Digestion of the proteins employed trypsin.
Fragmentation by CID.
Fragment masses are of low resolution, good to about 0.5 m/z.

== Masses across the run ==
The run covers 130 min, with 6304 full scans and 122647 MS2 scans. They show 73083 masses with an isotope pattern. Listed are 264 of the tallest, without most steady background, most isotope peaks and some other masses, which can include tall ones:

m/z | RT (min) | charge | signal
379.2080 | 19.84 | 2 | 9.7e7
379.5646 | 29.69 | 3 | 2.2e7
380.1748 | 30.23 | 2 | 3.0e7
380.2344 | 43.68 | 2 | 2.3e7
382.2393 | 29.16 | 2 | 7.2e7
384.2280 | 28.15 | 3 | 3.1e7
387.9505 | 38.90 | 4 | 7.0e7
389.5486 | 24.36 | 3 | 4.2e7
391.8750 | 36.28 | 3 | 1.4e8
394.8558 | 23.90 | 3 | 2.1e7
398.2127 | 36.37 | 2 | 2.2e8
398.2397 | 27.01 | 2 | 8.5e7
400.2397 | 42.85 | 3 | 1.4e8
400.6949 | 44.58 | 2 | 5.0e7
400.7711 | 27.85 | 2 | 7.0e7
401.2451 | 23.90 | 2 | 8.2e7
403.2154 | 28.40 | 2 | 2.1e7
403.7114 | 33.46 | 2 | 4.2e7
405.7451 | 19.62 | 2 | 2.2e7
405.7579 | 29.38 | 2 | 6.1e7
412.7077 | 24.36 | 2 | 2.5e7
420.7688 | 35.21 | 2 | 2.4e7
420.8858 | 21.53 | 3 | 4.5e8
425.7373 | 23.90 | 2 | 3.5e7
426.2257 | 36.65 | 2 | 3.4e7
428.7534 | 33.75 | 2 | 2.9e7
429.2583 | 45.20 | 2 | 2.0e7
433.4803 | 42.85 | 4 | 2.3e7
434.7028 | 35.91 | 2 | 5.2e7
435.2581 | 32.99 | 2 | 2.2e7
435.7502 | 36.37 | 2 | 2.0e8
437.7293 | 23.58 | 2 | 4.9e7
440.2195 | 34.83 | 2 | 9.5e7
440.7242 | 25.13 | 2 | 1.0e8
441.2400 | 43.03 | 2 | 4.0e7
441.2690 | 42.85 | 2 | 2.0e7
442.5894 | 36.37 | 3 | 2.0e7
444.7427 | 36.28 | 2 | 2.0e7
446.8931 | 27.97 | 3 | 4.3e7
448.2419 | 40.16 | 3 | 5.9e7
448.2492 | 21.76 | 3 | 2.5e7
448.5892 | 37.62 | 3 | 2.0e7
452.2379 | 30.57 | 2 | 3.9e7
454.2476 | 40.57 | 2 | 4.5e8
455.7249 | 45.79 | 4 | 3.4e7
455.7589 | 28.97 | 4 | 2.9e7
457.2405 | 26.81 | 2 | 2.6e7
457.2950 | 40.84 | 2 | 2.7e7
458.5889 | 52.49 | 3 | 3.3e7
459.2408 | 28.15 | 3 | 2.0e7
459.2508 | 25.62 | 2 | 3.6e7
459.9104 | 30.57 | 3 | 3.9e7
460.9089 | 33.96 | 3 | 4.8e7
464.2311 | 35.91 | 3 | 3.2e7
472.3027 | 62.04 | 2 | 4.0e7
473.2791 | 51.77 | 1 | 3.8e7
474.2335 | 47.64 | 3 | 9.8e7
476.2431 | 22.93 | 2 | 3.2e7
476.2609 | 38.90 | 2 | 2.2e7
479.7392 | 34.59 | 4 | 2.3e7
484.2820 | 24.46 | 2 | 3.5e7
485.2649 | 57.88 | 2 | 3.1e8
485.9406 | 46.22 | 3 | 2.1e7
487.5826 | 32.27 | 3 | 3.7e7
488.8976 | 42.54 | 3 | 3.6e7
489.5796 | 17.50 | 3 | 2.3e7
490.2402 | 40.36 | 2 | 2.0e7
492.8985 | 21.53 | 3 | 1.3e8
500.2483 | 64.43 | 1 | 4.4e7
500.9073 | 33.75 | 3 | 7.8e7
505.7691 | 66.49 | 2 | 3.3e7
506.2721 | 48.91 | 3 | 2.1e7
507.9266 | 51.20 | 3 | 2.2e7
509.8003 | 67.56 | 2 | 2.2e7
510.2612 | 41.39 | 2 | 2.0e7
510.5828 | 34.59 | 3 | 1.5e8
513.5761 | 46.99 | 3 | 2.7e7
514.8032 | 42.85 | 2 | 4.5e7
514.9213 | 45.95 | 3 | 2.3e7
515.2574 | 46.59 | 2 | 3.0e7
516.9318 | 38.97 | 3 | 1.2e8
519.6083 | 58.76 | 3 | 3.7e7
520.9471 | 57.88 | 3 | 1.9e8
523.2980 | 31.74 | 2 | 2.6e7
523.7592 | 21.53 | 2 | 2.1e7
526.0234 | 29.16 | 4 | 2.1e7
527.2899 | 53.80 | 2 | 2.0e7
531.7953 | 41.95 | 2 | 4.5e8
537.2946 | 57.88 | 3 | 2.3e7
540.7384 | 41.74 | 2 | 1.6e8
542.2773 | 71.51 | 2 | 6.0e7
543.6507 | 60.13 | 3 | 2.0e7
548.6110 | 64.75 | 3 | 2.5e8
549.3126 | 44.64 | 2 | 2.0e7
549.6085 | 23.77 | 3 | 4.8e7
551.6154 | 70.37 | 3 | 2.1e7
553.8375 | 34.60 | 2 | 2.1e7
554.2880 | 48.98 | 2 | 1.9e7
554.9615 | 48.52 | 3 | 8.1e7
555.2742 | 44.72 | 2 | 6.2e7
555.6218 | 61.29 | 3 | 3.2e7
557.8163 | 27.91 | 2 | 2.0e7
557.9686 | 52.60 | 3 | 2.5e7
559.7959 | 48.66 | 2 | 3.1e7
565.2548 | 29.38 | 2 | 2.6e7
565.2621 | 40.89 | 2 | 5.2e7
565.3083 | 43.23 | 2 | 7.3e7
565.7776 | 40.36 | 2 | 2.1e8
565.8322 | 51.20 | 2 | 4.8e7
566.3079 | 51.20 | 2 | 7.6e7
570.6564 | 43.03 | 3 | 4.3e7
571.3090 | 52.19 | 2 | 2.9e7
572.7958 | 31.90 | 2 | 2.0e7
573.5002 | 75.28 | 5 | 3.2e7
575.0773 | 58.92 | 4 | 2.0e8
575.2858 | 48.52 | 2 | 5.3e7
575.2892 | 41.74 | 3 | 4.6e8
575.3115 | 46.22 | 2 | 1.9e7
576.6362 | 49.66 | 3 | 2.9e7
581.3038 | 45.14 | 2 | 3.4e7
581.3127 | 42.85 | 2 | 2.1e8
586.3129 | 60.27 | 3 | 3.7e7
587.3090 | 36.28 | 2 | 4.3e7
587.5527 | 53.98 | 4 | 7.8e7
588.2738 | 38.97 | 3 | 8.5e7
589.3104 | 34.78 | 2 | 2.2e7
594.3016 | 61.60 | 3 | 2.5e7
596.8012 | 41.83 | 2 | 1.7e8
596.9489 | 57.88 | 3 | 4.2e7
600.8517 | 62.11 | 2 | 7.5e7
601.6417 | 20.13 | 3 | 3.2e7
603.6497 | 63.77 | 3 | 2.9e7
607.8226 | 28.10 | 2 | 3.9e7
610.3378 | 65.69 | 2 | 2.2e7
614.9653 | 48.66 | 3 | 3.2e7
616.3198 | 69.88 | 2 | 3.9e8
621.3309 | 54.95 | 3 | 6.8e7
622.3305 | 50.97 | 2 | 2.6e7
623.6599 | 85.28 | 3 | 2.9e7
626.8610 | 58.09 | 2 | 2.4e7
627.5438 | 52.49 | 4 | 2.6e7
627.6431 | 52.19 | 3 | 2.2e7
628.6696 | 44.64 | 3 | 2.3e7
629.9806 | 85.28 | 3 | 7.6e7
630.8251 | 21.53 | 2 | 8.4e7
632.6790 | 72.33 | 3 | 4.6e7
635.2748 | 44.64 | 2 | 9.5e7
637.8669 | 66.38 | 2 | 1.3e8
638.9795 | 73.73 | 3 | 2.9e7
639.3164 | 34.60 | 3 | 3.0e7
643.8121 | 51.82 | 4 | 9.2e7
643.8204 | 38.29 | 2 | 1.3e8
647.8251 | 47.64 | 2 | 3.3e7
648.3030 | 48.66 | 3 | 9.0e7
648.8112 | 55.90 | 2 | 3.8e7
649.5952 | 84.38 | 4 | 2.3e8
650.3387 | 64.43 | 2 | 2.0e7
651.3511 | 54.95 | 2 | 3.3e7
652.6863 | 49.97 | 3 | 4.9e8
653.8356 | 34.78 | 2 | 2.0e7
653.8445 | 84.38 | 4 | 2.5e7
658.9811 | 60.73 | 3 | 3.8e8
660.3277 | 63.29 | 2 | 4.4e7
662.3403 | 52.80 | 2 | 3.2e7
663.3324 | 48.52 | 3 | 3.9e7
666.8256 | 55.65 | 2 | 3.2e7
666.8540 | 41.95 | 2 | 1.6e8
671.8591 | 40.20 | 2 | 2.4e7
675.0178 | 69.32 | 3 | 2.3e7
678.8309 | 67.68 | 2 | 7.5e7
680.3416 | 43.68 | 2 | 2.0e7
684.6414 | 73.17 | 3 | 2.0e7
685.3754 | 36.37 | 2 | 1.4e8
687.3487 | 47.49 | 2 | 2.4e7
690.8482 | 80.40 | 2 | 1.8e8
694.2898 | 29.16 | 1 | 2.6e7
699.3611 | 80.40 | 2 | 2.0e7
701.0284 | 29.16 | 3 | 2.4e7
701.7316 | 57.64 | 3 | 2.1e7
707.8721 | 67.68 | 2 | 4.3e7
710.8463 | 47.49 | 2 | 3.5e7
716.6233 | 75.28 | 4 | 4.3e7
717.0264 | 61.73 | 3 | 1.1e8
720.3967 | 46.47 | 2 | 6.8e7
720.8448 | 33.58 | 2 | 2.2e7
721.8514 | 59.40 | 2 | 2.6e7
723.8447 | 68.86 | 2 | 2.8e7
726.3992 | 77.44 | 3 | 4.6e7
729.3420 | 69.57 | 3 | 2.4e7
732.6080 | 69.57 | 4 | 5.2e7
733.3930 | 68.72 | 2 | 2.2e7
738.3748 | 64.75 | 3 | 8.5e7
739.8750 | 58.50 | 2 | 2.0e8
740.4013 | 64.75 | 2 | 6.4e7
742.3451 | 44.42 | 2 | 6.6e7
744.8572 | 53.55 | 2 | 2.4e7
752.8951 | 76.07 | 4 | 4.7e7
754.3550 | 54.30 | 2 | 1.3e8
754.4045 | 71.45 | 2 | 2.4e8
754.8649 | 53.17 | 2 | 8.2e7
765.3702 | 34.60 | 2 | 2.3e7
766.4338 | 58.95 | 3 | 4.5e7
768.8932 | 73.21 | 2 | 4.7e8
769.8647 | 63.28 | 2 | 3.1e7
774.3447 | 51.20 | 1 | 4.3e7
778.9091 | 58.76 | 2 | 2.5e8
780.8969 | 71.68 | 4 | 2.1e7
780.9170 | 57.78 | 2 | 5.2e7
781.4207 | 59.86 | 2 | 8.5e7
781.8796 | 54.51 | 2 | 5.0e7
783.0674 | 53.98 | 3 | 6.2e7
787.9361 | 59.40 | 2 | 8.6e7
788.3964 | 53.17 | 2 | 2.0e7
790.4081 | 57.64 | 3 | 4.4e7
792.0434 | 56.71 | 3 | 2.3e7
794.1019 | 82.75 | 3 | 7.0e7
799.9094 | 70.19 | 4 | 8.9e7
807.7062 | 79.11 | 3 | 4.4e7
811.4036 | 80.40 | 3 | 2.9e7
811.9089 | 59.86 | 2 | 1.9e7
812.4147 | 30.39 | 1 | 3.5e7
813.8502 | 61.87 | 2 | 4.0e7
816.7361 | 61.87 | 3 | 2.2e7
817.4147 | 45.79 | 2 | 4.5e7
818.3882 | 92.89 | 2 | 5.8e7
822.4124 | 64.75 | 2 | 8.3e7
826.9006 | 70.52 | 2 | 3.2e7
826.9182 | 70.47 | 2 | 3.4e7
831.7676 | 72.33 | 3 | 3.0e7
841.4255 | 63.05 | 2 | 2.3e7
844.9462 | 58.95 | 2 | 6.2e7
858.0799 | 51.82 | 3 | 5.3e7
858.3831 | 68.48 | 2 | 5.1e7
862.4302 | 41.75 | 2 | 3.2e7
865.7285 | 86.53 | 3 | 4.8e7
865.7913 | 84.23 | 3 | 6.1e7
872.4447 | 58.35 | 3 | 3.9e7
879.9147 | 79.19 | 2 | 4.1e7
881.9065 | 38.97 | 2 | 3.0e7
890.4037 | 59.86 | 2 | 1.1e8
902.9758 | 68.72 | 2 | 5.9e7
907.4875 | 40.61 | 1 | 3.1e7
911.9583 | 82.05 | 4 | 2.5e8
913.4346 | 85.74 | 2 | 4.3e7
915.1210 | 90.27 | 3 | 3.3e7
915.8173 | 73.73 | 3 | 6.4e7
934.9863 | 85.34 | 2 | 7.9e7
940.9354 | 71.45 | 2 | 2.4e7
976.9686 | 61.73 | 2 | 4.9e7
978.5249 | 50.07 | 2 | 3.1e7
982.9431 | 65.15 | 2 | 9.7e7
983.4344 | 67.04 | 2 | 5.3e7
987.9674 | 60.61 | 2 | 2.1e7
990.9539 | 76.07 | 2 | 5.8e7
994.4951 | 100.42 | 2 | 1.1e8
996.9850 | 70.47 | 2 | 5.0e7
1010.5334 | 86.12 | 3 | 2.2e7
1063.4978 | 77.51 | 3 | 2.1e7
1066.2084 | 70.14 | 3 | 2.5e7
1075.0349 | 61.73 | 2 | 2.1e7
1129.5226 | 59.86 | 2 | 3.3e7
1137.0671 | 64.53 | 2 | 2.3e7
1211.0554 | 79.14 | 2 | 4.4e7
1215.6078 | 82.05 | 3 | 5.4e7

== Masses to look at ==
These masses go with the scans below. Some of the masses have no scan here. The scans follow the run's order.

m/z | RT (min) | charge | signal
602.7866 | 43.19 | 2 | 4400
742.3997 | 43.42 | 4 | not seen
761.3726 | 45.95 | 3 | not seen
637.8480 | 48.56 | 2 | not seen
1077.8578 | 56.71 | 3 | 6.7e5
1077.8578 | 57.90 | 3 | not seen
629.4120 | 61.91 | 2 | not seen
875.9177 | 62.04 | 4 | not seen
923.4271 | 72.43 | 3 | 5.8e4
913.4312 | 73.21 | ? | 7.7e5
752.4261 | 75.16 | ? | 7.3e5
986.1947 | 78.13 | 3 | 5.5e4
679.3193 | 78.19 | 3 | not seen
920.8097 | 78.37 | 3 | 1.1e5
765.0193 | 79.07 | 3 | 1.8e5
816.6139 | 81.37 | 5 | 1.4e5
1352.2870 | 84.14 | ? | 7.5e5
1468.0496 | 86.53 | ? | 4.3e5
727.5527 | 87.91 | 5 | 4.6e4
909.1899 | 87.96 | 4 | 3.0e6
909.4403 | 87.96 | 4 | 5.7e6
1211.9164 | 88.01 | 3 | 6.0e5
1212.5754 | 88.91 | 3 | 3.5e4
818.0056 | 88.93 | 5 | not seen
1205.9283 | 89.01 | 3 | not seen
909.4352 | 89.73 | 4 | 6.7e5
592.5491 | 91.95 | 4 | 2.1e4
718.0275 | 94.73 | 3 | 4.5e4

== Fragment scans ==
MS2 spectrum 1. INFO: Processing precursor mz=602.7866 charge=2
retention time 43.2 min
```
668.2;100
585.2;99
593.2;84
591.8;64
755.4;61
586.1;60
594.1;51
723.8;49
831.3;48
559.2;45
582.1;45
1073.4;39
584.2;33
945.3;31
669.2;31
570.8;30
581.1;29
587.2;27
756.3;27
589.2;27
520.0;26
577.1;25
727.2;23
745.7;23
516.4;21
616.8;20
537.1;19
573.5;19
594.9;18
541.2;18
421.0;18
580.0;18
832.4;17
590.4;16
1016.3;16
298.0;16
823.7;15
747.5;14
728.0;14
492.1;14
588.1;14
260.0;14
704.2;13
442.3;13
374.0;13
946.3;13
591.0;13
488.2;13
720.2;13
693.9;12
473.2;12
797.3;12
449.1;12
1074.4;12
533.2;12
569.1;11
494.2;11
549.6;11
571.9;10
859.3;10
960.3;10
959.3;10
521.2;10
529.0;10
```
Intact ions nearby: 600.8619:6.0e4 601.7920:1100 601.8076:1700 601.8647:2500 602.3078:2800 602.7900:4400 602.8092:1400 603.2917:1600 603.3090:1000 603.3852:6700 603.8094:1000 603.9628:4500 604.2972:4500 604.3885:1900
Suggested sequence: MGANYSSYLAK - high
Explained peaks: 668.2 -> y6; 831.3 -> y7; 1073.4 -> y10; 945.3 -> y8; 669.2 -> y6 iso1; 537.1 -> b5; 832.4 -> y7 iso1; 1016.3 -> y9; 260.0 -> b3; 374.0 -> b4; 946.3 -> y8 iso1; 473.2 -> y8^2; 1074.4 -> y10 iso1; 494.2 -> y4; 959.3 -> a9

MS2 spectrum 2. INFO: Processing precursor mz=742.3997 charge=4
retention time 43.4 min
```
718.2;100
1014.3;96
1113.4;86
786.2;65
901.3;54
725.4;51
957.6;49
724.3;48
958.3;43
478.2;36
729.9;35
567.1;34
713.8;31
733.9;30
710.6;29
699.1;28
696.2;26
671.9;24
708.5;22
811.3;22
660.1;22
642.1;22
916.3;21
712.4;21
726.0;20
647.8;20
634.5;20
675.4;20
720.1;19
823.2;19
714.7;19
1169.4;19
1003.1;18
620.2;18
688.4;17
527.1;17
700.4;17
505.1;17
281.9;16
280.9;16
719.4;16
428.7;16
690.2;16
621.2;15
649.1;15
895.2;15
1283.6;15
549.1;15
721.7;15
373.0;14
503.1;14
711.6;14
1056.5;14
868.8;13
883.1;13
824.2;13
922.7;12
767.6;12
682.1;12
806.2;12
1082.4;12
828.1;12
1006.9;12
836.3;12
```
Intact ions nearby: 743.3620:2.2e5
Suggested sequence: RPAS(+79.97)EPHVVPQAVKPAVIQAPSETHIK - medium
Explained peaks: 718.2 -> precursor-98^4; 957.6 -> y18^2; 671.9 -> y19^3; 811.3 -> y7; 675.4 -> b12^2; 527.1 -> b10-98^2 or b9^2; 1056.5 -> y20^2; 922.7 -> b17^2

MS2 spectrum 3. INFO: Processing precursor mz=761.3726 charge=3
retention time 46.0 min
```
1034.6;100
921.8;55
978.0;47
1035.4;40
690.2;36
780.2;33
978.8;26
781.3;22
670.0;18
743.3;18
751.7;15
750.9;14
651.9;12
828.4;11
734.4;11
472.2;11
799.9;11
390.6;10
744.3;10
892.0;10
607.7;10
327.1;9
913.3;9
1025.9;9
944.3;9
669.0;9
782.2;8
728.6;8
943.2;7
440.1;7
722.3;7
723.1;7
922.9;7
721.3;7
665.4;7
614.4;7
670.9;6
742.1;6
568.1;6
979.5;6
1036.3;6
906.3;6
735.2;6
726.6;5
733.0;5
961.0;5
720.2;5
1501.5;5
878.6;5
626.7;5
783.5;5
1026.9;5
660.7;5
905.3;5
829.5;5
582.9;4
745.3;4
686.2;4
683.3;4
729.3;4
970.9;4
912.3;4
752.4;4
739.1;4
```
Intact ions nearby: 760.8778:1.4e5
Suggested sequence: NVIIWGN(+0.98)HSSTQYPDVNHAK picked at isotope +1 - medium; alternatively NVIIWGNHSSTQ(+0.98)YPDVNHAK picked at isotope +1 - very low
Explained peaks, taking the likeliest candidate: 1034.6 -> y18^2; 921.8 -> y16^2; 978.0 -> y17^2; 690.2 -> y18^3; 780.2 -> y7; 670.0 -> b12^2; 751.7 -> b13^2; 828.4 -> y15^2; 472.2 -> y8^2; 799.9 -> y14^2 or b14^2; 327.1 -> b3; 1025.9 -> y18-18^2 or y18-17^2; 440.1 -> b4; 1501.5 -> b13

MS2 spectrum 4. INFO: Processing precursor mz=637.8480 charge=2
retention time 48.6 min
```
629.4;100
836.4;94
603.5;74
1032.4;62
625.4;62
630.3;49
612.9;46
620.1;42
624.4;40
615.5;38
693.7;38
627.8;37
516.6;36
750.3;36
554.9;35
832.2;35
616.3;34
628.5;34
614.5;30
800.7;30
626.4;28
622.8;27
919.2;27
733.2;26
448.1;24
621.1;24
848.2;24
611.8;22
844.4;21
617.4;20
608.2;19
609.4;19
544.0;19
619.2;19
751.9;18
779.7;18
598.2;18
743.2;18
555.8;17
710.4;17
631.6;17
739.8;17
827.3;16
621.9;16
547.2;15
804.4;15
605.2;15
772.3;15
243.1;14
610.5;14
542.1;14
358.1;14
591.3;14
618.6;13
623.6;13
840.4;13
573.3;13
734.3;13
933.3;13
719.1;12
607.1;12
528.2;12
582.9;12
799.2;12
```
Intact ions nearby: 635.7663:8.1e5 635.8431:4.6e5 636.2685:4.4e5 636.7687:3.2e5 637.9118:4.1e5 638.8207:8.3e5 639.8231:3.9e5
Suggested sequence: LEVEAVSVSDVK - high
Explained peaks: 1032.4 -> y10; 516.6 -> y10^2; 628.5 -> precursor-18^2; 733.2 -> y7; 448.1 -> y4; 710.4 -> b7-18; 827.3 -> b8; 547.2 -> y5; 804.4 -> y8; 243.1 -> b2; 542.1 -> b5; 734.3 -> y7 iso1; 933.3 -> y9

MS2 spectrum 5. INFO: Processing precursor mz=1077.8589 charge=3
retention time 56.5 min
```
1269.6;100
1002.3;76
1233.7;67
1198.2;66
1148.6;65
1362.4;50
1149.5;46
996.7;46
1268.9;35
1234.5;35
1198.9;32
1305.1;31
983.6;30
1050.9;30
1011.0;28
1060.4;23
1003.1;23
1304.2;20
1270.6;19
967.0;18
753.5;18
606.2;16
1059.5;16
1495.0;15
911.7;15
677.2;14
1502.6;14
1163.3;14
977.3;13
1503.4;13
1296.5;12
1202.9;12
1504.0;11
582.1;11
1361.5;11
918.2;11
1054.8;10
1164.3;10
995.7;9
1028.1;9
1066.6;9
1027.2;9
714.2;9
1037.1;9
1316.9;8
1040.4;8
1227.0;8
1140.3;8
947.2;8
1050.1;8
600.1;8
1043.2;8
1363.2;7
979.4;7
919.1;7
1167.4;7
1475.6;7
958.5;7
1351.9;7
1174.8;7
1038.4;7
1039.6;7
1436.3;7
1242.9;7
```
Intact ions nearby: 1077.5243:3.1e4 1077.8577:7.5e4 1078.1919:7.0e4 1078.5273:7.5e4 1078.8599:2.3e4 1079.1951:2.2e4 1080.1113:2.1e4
Suggested sequence: LLGPQNAAAVFQAQNSDVQDSPQHNPEQAR picked at isotope +1 - fairly high
Explained peaks: 1002.3 -> y28^3; 1233.7 -> y22^2; 1198.2 -> y21^2; 1148.6 -> y20^2; 1268.9 -> y23^2; 983.6 -> y27^3; 1011.0 -> y18^2; 753.5 -> y13^2 or b15-18^2; 1059.5 -> y9-17; 911.7 -> y16^2; 1502.6 -> y28^2; 1163.3 -> y10; 1361.5 -> y25^2; 1164.3 -> y10 iso1; 714.2 -> y6; 600.1 -> y5; 979.4 -> y8

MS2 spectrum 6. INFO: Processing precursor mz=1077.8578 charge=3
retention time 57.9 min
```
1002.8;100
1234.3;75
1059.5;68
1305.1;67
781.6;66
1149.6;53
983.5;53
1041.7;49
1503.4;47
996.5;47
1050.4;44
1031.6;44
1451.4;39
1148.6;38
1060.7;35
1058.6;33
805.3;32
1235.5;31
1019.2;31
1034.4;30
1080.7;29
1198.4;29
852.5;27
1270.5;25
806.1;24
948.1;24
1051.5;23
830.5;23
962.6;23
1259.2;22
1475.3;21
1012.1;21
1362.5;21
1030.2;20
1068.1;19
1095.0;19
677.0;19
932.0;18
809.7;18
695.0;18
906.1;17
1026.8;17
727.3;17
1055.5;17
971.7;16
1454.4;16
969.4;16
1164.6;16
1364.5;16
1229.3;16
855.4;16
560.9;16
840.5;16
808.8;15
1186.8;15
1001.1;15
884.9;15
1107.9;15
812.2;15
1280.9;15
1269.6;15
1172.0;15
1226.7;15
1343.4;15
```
Suggested sequence: LLGPQNAAAVFQAQNSDVQDSPQHN(+0.98)PEQAR - very low; alternatively LLGPQNAAAVFQAQNSDVQDSPQHNPEQ(+0.98)AR - very low; alternatively LLGPQNAAAVFQAQNSDVQDSPQ(+0.98)HNPEQAR - very low
Positional isomers that this scan does not fully resolve.
Explained peaks, taking the likeliest candidate: 1002.8 -> y28^3; 1234.3 -> y22^2; 1305.1 -> y24^2; 983.5 -> y27^3; 1503.4 -> y28^2; 1034.4 -> b20^2; 1198.4 -> y21^2; 852.5 -> y7; 1259.2 -> b24^2; 1362.5 -> y25^2; 1164.6 -> y10; 1269.6 -> y23^2

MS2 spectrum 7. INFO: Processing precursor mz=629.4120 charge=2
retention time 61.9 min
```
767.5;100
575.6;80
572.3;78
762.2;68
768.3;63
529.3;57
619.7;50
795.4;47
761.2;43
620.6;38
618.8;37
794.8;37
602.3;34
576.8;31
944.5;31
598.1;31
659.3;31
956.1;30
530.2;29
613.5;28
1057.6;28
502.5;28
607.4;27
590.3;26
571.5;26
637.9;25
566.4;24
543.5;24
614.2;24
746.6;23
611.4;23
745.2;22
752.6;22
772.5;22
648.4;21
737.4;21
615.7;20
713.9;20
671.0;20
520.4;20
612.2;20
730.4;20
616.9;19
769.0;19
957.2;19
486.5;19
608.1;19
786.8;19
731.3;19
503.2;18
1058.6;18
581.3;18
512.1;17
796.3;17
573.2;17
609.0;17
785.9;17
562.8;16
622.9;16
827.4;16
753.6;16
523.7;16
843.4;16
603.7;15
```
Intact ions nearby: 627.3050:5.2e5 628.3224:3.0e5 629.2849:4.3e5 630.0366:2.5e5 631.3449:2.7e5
Suggested sequence: TVLTALGTILKK - low
Explained peaks: 529.3 -> y10^2; 602.3 -> y5; 944.5 -> y9; 659.3 -> y6; 1057.6 -> y10; 772.5 -> y7; 1058.6 -> y10 iso1; 581.3 -> b6-18; 843.4 -> y8

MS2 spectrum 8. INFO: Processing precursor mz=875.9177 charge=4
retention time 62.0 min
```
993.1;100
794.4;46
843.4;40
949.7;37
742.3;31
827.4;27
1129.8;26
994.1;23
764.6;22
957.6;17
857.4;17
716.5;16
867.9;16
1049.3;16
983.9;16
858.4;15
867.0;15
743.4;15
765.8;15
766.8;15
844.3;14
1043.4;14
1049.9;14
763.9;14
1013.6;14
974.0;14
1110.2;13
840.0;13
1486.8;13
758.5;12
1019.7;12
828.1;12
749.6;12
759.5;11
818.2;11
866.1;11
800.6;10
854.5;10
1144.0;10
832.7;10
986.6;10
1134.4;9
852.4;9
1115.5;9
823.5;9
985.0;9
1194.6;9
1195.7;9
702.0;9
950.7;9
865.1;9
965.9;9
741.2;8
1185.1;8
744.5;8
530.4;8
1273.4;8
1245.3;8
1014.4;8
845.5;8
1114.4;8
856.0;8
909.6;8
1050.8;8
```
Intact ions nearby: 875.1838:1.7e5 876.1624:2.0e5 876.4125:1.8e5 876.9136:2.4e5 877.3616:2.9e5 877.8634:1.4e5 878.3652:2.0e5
Suggested sequence: (+42.01)-MEAAHSKSTEEC(+57.02)LSYFGVSETTGLTPDQVKR - high
Explained peaks: 993.1 -> y18^2; 794.4 -> y15^2; 843.4 -> y7; 949.7 -> y17^2; 742.3 -> y6; 1129.8 -> y20^2; 957.6 -> b16^2; 716.5 -> y13^2; 867.9 -> y16^2; 743.4 -> y6 iso1; 844.3 -> y7 iso1; 1049.9 -> y19^2; 1013.6 -> y9; 974.0 -> y26^3; 1185.1 -> b21-18^2 or y21-18^2; 530.4 -> y4; 1273.4 -> b23^2; 1014.4 -> y9 iso1; 1114.4 -> b10 or y10

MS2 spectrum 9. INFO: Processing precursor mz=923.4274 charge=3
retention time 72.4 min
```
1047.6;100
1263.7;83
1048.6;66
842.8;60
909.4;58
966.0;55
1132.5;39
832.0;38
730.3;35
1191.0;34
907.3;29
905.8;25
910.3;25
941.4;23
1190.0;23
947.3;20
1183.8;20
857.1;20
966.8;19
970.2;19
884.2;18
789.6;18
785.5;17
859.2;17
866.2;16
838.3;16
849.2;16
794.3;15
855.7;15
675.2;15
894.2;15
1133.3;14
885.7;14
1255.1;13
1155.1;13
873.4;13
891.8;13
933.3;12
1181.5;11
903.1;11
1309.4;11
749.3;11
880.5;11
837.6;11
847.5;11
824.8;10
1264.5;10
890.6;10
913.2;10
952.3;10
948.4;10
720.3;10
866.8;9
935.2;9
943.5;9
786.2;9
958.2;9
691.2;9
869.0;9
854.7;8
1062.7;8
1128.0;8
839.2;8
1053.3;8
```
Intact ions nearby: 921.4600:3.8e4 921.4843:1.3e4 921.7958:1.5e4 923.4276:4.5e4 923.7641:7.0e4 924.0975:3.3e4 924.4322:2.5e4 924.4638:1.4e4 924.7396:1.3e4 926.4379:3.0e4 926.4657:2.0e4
Suggested sequence: LEFDGLYITEQPEDDDVKGQWDR - fairly high
Explained peaks: 1047.6 -> y17^2; 1263.7 -> y21^2; 842.8 -> y21^3; 909.4 -> y15^2; 966.0 -> y16^2; 1132.5 -> y19^2; 730.3 -> y12^2; 1190.0 -> y20^2; 859.2 -> y14^2; 838.3 -> b7; 794.3 -> y13^2; 1181.5 -> b10; 839.2 -> b7 iso1

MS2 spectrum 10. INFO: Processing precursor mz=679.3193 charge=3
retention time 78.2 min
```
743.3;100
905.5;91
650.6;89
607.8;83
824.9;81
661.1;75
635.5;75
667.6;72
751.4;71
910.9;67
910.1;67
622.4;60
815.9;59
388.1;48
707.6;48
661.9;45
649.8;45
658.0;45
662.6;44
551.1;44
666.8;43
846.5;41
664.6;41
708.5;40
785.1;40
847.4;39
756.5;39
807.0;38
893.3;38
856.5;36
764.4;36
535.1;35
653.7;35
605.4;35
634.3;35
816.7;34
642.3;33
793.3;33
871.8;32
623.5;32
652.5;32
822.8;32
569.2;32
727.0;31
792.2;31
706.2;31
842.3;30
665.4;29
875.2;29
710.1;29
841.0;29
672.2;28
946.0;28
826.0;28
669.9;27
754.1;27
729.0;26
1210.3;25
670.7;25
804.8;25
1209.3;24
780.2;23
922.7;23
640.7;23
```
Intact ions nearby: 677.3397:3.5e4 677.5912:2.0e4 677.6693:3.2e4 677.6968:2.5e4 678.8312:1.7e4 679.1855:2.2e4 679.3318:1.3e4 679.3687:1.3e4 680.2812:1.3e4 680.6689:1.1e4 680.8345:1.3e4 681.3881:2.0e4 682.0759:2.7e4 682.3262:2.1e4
Suggested sequence: SSNVFSMFDQTQIQEFK - high
Explained peaks: 743.3 -> b13^2; 824.9 -> y13^2; 751.4 -> y12^2; 622.4 -> b6; 388.1 -> b4; 551.1 -> y4; 664.6 -> y5; 893.3 -> y7; 642.3 -> y10^2; 871.8 -> b15^2; 623.5 -> b6 iso1; 569.2 -> y9^2; 792.2 -> y6; 922.7 -> y15-18^2

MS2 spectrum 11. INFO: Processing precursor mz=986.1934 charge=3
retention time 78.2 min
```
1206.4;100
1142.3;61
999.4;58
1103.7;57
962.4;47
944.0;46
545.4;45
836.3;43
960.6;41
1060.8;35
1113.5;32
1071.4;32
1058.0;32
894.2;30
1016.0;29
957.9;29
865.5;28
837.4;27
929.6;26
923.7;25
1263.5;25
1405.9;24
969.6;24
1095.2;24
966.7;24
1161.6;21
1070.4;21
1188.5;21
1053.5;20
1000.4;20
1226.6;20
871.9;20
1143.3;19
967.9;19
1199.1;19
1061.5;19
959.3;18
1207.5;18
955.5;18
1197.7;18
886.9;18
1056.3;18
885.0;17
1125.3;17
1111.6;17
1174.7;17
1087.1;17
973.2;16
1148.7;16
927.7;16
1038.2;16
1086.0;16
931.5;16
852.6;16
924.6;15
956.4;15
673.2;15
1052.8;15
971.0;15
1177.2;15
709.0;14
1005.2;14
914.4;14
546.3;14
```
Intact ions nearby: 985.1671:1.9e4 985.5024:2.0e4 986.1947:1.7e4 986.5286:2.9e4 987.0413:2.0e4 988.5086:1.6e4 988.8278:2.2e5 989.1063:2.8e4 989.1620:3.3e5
Suggested sequence: AITETAHPPQAWILVTGVAYYQPSLTK picked at isotope +1 - fairly high
Explained peaks: 1206.4 -> b22^2; 1142.3 -> b21^2; 999.4 -> y8; 962.4 -> y26^3; 545.4 -> y5; 836.3 -> y7; 1060.8 -> b20^2; 894.2 -> b17^2; 865.5 -> b16^2; 837.4 -> y7 iso1; 1070.4 -> y9; 1053.5 -> y9-17; 1000.4 -> y8 iso1; 1226.6 -> y11; 955.5 -> y17^2; 673.2 -> y6; 709.0 -> b13^2; 546.3 -> y5 iso1

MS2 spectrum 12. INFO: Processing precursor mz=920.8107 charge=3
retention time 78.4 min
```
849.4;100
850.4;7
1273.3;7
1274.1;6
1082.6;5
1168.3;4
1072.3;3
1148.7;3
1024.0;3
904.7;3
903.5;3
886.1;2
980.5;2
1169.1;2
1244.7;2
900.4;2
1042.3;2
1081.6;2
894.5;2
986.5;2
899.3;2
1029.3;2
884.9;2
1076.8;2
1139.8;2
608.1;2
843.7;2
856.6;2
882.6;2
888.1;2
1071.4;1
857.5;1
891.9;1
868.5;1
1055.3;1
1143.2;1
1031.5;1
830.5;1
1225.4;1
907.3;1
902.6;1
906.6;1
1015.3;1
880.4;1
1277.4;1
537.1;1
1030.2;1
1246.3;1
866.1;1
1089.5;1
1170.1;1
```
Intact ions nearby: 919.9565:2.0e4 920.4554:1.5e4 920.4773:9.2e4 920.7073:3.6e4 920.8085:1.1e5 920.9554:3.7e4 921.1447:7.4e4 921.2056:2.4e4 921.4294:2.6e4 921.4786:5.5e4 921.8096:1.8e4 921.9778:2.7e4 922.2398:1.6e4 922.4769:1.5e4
Suggested sequence: LTPIGDPTMVVEWLHDGKPLEAAN(+0.98)R - low; alternatively LTPIGDPTMVVEWLHDGKPLEAANR picked at isotope +1 - very low
Either deamidation, or the instrument picked a heavier isotope.
Explained peaks, taking the likeliest candidate: 849.4 -> y23^3; 1082.6 -> y19^2; 986.5 -> b18-18^2; 899.3 -> y8

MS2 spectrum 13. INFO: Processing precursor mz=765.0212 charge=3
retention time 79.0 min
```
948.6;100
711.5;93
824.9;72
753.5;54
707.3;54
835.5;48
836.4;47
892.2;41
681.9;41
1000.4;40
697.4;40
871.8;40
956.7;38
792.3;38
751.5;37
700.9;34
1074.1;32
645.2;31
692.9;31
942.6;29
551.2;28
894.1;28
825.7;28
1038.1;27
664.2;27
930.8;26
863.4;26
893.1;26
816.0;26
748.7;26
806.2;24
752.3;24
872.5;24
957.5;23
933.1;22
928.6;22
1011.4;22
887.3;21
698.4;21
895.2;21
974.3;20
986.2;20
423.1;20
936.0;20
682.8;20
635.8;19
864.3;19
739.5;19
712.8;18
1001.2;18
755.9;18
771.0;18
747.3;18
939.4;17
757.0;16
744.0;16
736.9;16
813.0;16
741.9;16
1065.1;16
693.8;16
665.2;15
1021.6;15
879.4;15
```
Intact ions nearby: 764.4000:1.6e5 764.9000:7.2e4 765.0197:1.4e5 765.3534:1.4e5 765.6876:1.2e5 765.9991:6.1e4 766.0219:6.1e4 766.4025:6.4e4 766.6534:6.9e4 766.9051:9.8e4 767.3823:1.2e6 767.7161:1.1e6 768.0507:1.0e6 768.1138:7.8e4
Relative to scan 10, the neutral mass is about 257.11 Da heavier. The peaks in common include that scan's y4, y5 and y13^2. Moved by the same mass, divided by the ion's charge: that scan's b4 to 645.2 (b7 here), b13^2 to 871.8 (b16^2 here), b15^2 to 1000.4 (b18^2 here).
Suggested sequence: AEGSSNVFSMFDQTQIQEFK - fairly high
Explained peaks: 824.9 -> y13^2; 1000.4 -> b18^2; 871.8 -> b16^2; 792.3 -> b8 or y6; 751.5 -> y12^2 or b14^2; 700.9 -> b13^2; 1074.1 -> b19^2; 645.2 -> b7; 551.2 -> y4; 664.2 -> y5; 423.1 -> y3; 936.0 -> b17^2; 1065.1 -> b19-18^2; 665.2 -> y5 iso1

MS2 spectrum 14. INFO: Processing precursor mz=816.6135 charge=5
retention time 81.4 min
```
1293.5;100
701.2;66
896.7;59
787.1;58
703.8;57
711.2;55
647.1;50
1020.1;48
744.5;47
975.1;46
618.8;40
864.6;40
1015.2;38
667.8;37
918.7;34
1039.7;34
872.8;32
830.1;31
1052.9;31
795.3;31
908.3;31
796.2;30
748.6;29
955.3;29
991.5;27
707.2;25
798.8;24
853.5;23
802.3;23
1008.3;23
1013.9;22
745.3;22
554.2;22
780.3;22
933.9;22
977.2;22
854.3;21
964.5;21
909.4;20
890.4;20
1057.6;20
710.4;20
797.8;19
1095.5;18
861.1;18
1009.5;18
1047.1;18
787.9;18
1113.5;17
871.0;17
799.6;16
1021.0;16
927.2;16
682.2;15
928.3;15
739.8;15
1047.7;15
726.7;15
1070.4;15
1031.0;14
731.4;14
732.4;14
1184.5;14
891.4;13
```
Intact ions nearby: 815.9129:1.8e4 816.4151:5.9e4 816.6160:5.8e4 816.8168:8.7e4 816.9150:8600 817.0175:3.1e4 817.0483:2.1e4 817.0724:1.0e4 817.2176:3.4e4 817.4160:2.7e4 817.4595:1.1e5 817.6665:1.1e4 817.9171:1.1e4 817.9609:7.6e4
Suggested sequence: KPC(+57.02)PVQIVLAHEDDHNFELDEEALEQILLQEHIR picked at isotope +1 - fairly high
Explained peaks: 896.7 -> b23^3; 787.1 -> b20^3; 1020.1 -> b26^3; 744.5 -> b13^2; 975.1 -> y16^2; 864.6 -> y21^3; 1015.2 -> y25^3; 667.8 -> b17^3; 1039.7 -> y17^2; 872.8 -> b22^3; 830.1 -> b21^3; 1052.9 -> y26^3; 795.3 -> y6; 908.3 -> y7; 554.2 -> y4 or b10^2; 909.4 -> y7 iso1; 710.4 -> b6; 861.1 -> y14^2; 682.2 -> y5

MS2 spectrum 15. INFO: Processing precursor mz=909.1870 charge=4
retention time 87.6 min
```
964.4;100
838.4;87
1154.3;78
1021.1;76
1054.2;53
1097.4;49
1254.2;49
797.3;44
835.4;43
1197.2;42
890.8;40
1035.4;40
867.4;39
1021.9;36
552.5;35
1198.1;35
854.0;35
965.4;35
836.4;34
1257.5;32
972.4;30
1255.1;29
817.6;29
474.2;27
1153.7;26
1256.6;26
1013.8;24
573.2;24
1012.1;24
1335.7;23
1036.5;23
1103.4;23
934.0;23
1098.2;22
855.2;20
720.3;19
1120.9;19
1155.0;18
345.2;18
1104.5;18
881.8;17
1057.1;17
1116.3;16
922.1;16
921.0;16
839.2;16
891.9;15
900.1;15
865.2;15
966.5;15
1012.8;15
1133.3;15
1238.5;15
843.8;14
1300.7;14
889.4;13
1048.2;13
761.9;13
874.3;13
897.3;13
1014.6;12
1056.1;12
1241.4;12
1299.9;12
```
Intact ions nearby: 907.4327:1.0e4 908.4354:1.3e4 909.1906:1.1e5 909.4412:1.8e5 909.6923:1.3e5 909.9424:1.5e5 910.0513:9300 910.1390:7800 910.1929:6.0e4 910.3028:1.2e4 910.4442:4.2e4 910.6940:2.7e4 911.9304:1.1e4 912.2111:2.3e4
Suggested sequence: KIEFEQFLPMMQAISNNKDQGGYEDFVEGLR - high
Explained peaks: 964.4 -> y8; 1021.1 -> y18^2; 1054.2 -> b27^3; 1097.4 -> b28^3; 1254.2 -> b22^2; 797.3 -> b13^2; 835.4 -> y7; 1197.2 -> b20^2; 890.8 -> b23^3; 1035.4 -> b8; 867.4 -> y23^3; 854.0 -> b14^2; 965.4 -> y8 iso1; 972.4 -> b25^3; 474.2 -> y4; 573.2 -> y5; 1335.7 -> b23^2; 1036.5 -> b8 iso1; 934.0 -> b24^3; 720.3 -> y6; 1120.9 -> y20^2; 345.2 -> y3; 1116.3 -> b29^3; 921.0 -> y16^2; 1133.3 -> b19^2; 761.9 -> b12^2; 897.3 -> b15^2; 1241.4 -> y11

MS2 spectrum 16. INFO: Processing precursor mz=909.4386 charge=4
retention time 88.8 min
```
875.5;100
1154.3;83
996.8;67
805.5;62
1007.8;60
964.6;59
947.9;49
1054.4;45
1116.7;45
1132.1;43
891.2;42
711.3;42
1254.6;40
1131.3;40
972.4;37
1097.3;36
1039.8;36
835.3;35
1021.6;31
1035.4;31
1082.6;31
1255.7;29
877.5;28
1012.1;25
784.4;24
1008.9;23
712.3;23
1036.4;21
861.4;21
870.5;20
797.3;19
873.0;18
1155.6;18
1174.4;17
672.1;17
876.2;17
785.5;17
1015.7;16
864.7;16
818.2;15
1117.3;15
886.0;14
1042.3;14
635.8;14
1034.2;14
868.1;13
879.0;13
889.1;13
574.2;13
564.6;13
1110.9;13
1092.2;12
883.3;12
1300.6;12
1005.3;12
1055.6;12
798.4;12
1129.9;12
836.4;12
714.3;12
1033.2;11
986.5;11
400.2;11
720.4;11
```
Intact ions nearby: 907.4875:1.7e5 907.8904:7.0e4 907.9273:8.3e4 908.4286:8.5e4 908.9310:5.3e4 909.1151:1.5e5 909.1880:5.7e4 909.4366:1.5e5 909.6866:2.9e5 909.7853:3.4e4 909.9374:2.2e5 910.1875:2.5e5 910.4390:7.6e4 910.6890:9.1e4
Suggested sequence: KIEFEQFLPMMQAISNN(+0.98)KDQGGYEDFVEGLR - low; alternatively KIEFEQFLPMMQAISN(+0.98)NKDQGGYEDFVEGLR - very low; alternatively KIEFEQFLPMMQAISNNKDQ(+0.98)GGYEDFVEGLR - very low
Positional isomers that this scan does not fully resolve.
Explained peaks, taking the likeliest candidate: 1154.3 -> b30^3; 996.8 -> y26^3; 964.6 -> y8 or y17^2; 1054.4 -> b27^3; 1116.7 -> b29^3; 1132.1 -> y29^3; 891.2 -> b23^3; 1254.6 -> b22^2; 972.4 -> b25^3; 1039.8 -> y27^3; 835.3 -> y7; 1021.6 -> y18^2; 1035.4 -> b8; 1012.1 -> b17^2; 1036.4 -> b8 iso1; 797.3 -> b13^2; 864.7 -> y15^2; 818.2 -> y7-17; 1300.6 -> y23^2; 836.4 -> y7 iso1; 720.4 -> y6

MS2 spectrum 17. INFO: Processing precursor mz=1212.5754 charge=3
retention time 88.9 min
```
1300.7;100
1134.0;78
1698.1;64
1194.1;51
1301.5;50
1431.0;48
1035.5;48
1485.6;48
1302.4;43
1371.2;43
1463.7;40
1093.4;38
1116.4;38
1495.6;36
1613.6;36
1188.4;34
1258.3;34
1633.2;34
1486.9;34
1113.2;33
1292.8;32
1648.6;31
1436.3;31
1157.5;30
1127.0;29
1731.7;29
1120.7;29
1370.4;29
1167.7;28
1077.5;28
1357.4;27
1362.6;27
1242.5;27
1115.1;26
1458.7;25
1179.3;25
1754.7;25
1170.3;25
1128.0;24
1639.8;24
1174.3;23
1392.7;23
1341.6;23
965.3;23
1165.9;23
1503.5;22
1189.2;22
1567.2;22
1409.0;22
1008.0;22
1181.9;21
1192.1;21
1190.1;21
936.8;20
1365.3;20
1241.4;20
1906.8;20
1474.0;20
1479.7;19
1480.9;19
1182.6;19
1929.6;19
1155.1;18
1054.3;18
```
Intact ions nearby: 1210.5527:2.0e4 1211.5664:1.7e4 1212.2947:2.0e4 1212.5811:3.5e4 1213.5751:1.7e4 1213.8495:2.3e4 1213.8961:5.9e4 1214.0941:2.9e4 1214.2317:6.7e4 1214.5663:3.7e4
Suggested sequence: KIEFEQFLPMMQAISNN(+0.98)KDQ(+0.98)GGYEDFVEGLR - low; alternatively KIEFEQFLPMMQAISN(+0.98)NKDQ(+0.98)GGYEDFVEGLR - very low; alternatively KIEFEQFLPMMQ(+0.98)AISNNKDQ(+0.98)GGYEDFVEGLR - very low
Positional isomers that this scan does not fully resolve.
Explained peaks, taking the likeliest candidate: 1134.0 -> b19^2; 1698.1 -> y29^2; 1431.0 -> y25^2; 1035.5 -> b8; 1485.6 -> y13; 1495.6 -> y26^2; 1613.6 -> y14; 1633.2 -> y28^2; 1731.7 -> b30^2; 1370.4 -> y12; 1357.4 -> y24^2; 1458.7 -> b25^2; 1754.7 -> y30^2; 965.3 -> y17^2; 1189.2 -> b20-18^2; 1241.4 -> y11; 1929.6 -> y17

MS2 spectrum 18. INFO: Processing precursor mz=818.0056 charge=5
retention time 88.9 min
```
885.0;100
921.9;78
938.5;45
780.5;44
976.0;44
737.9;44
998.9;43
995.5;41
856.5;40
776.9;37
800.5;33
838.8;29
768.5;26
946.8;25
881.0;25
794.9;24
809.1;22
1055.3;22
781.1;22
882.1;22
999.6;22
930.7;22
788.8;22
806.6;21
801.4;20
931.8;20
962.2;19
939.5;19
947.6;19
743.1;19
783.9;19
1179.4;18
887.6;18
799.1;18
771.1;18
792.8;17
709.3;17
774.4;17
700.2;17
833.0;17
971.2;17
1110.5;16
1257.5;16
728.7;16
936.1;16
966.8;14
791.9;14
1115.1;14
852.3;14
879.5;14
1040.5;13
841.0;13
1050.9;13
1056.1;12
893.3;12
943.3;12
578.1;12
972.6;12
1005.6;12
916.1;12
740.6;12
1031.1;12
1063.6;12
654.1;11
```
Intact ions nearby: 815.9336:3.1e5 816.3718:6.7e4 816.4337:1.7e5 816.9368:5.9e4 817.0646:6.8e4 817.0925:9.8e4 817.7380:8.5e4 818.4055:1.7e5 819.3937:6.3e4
Suggested sequence: GMNTFLFRPHC(+57.02)GEAGALTHLMTAFMIADNISHGLNLK - high
Explained peaks: 938.5 -> y17^2; 737.9 -> b20^3; 995.5 -> y9; 768.5 -> y7; 930.7 -> b17^2; 774.4 -> b13^2; 1110.5 -> y10; 1063.6 -> y19^2

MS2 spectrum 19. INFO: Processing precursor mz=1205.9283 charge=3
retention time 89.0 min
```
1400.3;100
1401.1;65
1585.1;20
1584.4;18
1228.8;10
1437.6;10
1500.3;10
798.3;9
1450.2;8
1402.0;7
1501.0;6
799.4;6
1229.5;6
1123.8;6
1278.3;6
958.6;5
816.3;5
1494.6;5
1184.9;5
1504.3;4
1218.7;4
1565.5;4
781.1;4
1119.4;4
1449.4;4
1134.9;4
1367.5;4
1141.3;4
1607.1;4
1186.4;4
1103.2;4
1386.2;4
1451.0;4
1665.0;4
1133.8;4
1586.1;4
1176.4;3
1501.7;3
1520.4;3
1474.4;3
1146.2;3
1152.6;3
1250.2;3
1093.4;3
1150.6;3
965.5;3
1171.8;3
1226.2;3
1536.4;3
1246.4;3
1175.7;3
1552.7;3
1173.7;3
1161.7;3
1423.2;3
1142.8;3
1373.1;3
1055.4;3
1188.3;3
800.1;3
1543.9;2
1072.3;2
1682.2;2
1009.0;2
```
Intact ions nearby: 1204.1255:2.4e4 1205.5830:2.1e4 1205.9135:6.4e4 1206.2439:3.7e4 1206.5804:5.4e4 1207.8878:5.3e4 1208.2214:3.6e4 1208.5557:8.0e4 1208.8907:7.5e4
Suggested sequence: LADDVDLEQVANETHGHVGADLAALCSEAALQAIR - medium
Explained peaks: 1228.8 -> y12-17; 1437.6 -> b28^2 or y28^2; 1278.3 -> b25^2; 958.6 -> y9; 1665.0 -> b33^2; 1152.6 -> b11-17; 1150.6 -> b22^2

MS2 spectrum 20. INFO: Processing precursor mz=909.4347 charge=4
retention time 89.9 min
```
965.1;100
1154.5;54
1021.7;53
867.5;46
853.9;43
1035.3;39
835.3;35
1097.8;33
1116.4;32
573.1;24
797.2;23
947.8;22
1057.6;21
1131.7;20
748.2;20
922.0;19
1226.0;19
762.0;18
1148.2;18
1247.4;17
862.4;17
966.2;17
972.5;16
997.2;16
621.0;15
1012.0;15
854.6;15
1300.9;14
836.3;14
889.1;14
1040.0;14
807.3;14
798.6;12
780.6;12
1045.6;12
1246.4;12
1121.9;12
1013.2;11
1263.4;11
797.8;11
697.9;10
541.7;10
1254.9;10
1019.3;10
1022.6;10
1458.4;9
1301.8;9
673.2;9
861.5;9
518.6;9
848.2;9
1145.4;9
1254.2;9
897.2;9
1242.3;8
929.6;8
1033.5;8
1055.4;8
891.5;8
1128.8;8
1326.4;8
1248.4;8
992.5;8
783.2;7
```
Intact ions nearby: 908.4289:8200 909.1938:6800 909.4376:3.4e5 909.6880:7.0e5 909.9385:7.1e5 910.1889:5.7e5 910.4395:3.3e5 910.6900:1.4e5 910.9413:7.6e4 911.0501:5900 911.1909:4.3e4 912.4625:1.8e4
Suggested sequence: KIEFEQFLPMMQAISNN(+0.98)KDQGGYEDFVEGLR - low; alternatively KIEFEQFLPMMQAISN(+0.98)NKDQGGYEDFVEGLR - very low; alternatively KIEFEQFLPMMQAISNNKDQ(+0.98)GGYEDFVEGLR - very low
Positional isomers that this scan does not fully resolve.
Explained peaks, taking the likeliest candidate: 965.1 -> y17^2; 1154.5 -> b30^3; 1021.7 -> y18^2 or b26^3; 867.5 -> y23^3; 853.9 -> b14^2; 1035.3 -> b8; 835.3 -> y7; 1097.8 -> b28^3; 1116.4 -> b29^3; 573.1 -> y5; 797.2 -> b13^2; 1226.0 -> b21^2; 762.0 -> b12^2; 972.5 -> b25^3; 1012.0 -> b17^2; 1300.9 -> y23^2; 836.3 -> y7 iso1; 1040.0 -> y27^3; 1263.4 -> b10; 697.9 -> b11^2; 1254.9 -> b22^2; 1458.4 -> b25^2; 897.2 -> b15^2

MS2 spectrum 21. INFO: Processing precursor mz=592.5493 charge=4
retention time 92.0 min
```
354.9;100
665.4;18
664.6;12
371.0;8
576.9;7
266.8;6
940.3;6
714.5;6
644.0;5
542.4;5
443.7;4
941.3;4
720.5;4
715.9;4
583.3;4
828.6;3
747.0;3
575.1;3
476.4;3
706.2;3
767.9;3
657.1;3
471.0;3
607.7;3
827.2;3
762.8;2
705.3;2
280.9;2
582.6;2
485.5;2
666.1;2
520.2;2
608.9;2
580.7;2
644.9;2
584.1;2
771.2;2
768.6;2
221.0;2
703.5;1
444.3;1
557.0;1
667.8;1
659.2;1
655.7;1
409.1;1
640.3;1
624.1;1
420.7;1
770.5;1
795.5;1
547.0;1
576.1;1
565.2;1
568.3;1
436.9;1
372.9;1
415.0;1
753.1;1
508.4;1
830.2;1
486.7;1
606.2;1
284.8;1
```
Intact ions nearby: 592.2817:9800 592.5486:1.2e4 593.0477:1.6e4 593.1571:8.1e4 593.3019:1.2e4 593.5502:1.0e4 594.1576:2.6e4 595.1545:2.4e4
Suggested sequence: (-17.03)-QPDLFKDIVNMLMHHDRFK - high
Explained peaks: 664.6 -> y10^2; 940.3 -> b8; 542.4 -> y8^2; 941.3 -> b8 iso1; 828.6 -> y13^2; 607.7 -> y9^2; 827.2 -> b7

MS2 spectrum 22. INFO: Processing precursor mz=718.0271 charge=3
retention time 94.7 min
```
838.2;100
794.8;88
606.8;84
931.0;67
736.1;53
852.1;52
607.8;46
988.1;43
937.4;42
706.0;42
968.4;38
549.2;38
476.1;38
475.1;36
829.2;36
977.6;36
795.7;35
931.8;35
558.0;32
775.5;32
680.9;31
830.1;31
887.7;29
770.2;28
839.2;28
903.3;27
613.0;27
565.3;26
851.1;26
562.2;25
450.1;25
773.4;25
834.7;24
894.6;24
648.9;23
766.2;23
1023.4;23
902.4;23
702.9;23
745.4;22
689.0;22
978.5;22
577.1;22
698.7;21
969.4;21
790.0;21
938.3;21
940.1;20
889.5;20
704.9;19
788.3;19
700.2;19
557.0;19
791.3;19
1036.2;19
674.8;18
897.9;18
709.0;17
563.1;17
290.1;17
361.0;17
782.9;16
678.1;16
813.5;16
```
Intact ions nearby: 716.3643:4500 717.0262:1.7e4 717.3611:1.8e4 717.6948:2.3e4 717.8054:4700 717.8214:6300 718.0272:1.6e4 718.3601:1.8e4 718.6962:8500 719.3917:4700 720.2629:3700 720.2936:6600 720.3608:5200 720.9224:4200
Suggested sequence: VVWSMVAENLEECIVTTTK - fairly high
Explained peaks: 852.1 -> b15^2; 549.2 -> y5; 977.6 -> y17^2; 775.5 -> y14^2; 565.3 -> b10^2; 450.1 -> y4; 773.4 -> b7; 894.6 -> y8; 1023.4 -> y9; 902.4 -> b8 or b16^2

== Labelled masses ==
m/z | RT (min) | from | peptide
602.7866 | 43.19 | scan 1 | MGANYSSYLAK
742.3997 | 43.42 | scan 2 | RPAS(+79.97)EPHVVPQAVKPAVIQAPSETHIK (uncertain)
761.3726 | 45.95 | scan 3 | NVIIWGN(+0.98)HSSTQYPDVNHAK picked at isotope +1 (uncertain)
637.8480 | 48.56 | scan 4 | LEVEAVSVSDVK
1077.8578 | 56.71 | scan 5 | LLGPQNAAAVFQAQNSDVQDSPQHNPEQAR picked at isotope +1
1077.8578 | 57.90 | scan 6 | LLGPQNAAAVFQAQNSDVQDSPQHN(+0.98)PEQAR (only a guess)
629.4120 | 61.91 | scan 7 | TVLTALGTILKK (uncertain)
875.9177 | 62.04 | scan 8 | (+42.01)-MEAAHSKSTEEC(+57.02)LSYFGVSETTGLTPDQVKR
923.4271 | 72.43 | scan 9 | LEFDGLYITEQPEDDDVKGQWDR
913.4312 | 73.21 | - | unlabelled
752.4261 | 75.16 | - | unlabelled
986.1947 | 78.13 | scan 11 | AITETAHPPQAWILVTGVAYYQPSLTK picked at isotope +1
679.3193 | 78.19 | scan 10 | SSNVFSMFDQTQIQEFK
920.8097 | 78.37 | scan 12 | LTPIGDPTMVVEWLHDGKPLEAAN(+0.98)R (uncertain)
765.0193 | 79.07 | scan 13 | AEGSSNVFSMFDQTQIQEFK
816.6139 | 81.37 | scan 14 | KPC(+57.02)PVQIVLAHEDDHNFELDEEALEQILLQEHIR picked at isotope +1
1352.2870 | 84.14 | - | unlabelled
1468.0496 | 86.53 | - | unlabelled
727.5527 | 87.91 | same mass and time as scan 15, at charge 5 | KIEFEQFLPMMQAISNNKDQGGYEDFVEGLR
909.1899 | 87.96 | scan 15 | KIEFEQFLPMMQAISNNKDQGGYEDFVEGLR
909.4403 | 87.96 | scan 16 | KIEFEQFLPMMQAISNN(+0.98)KDQGGYEDFVEGLR (site uncertain)
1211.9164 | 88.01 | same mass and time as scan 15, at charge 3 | KIEFEQFLPMMQAISNNKDQGGYEDFVEGLR
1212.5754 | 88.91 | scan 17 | KIEFEQFLPMMQAISNN(+0.98)KDQ(+0.98)GGYEDFVEGLR (site uncertain)
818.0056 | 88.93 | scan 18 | GMNTFLFRPHC(+57.02)GEAGALTHLMTAFMIADNISHGLNLK
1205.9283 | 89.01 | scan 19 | LADDVDLEQVANETHGHVGADLAALCSEAALQAIR (uncertain)
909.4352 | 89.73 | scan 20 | KIEFEQFLPMMQAISNN(+0.98)KDQGGYEDFVEGLR (site uncertain)
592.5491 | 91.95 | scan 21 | (-17.03)-QPDLFKDIVNMLMHHDRFK
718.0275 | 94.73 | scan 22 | VVWSMVAENLEECIVTTTK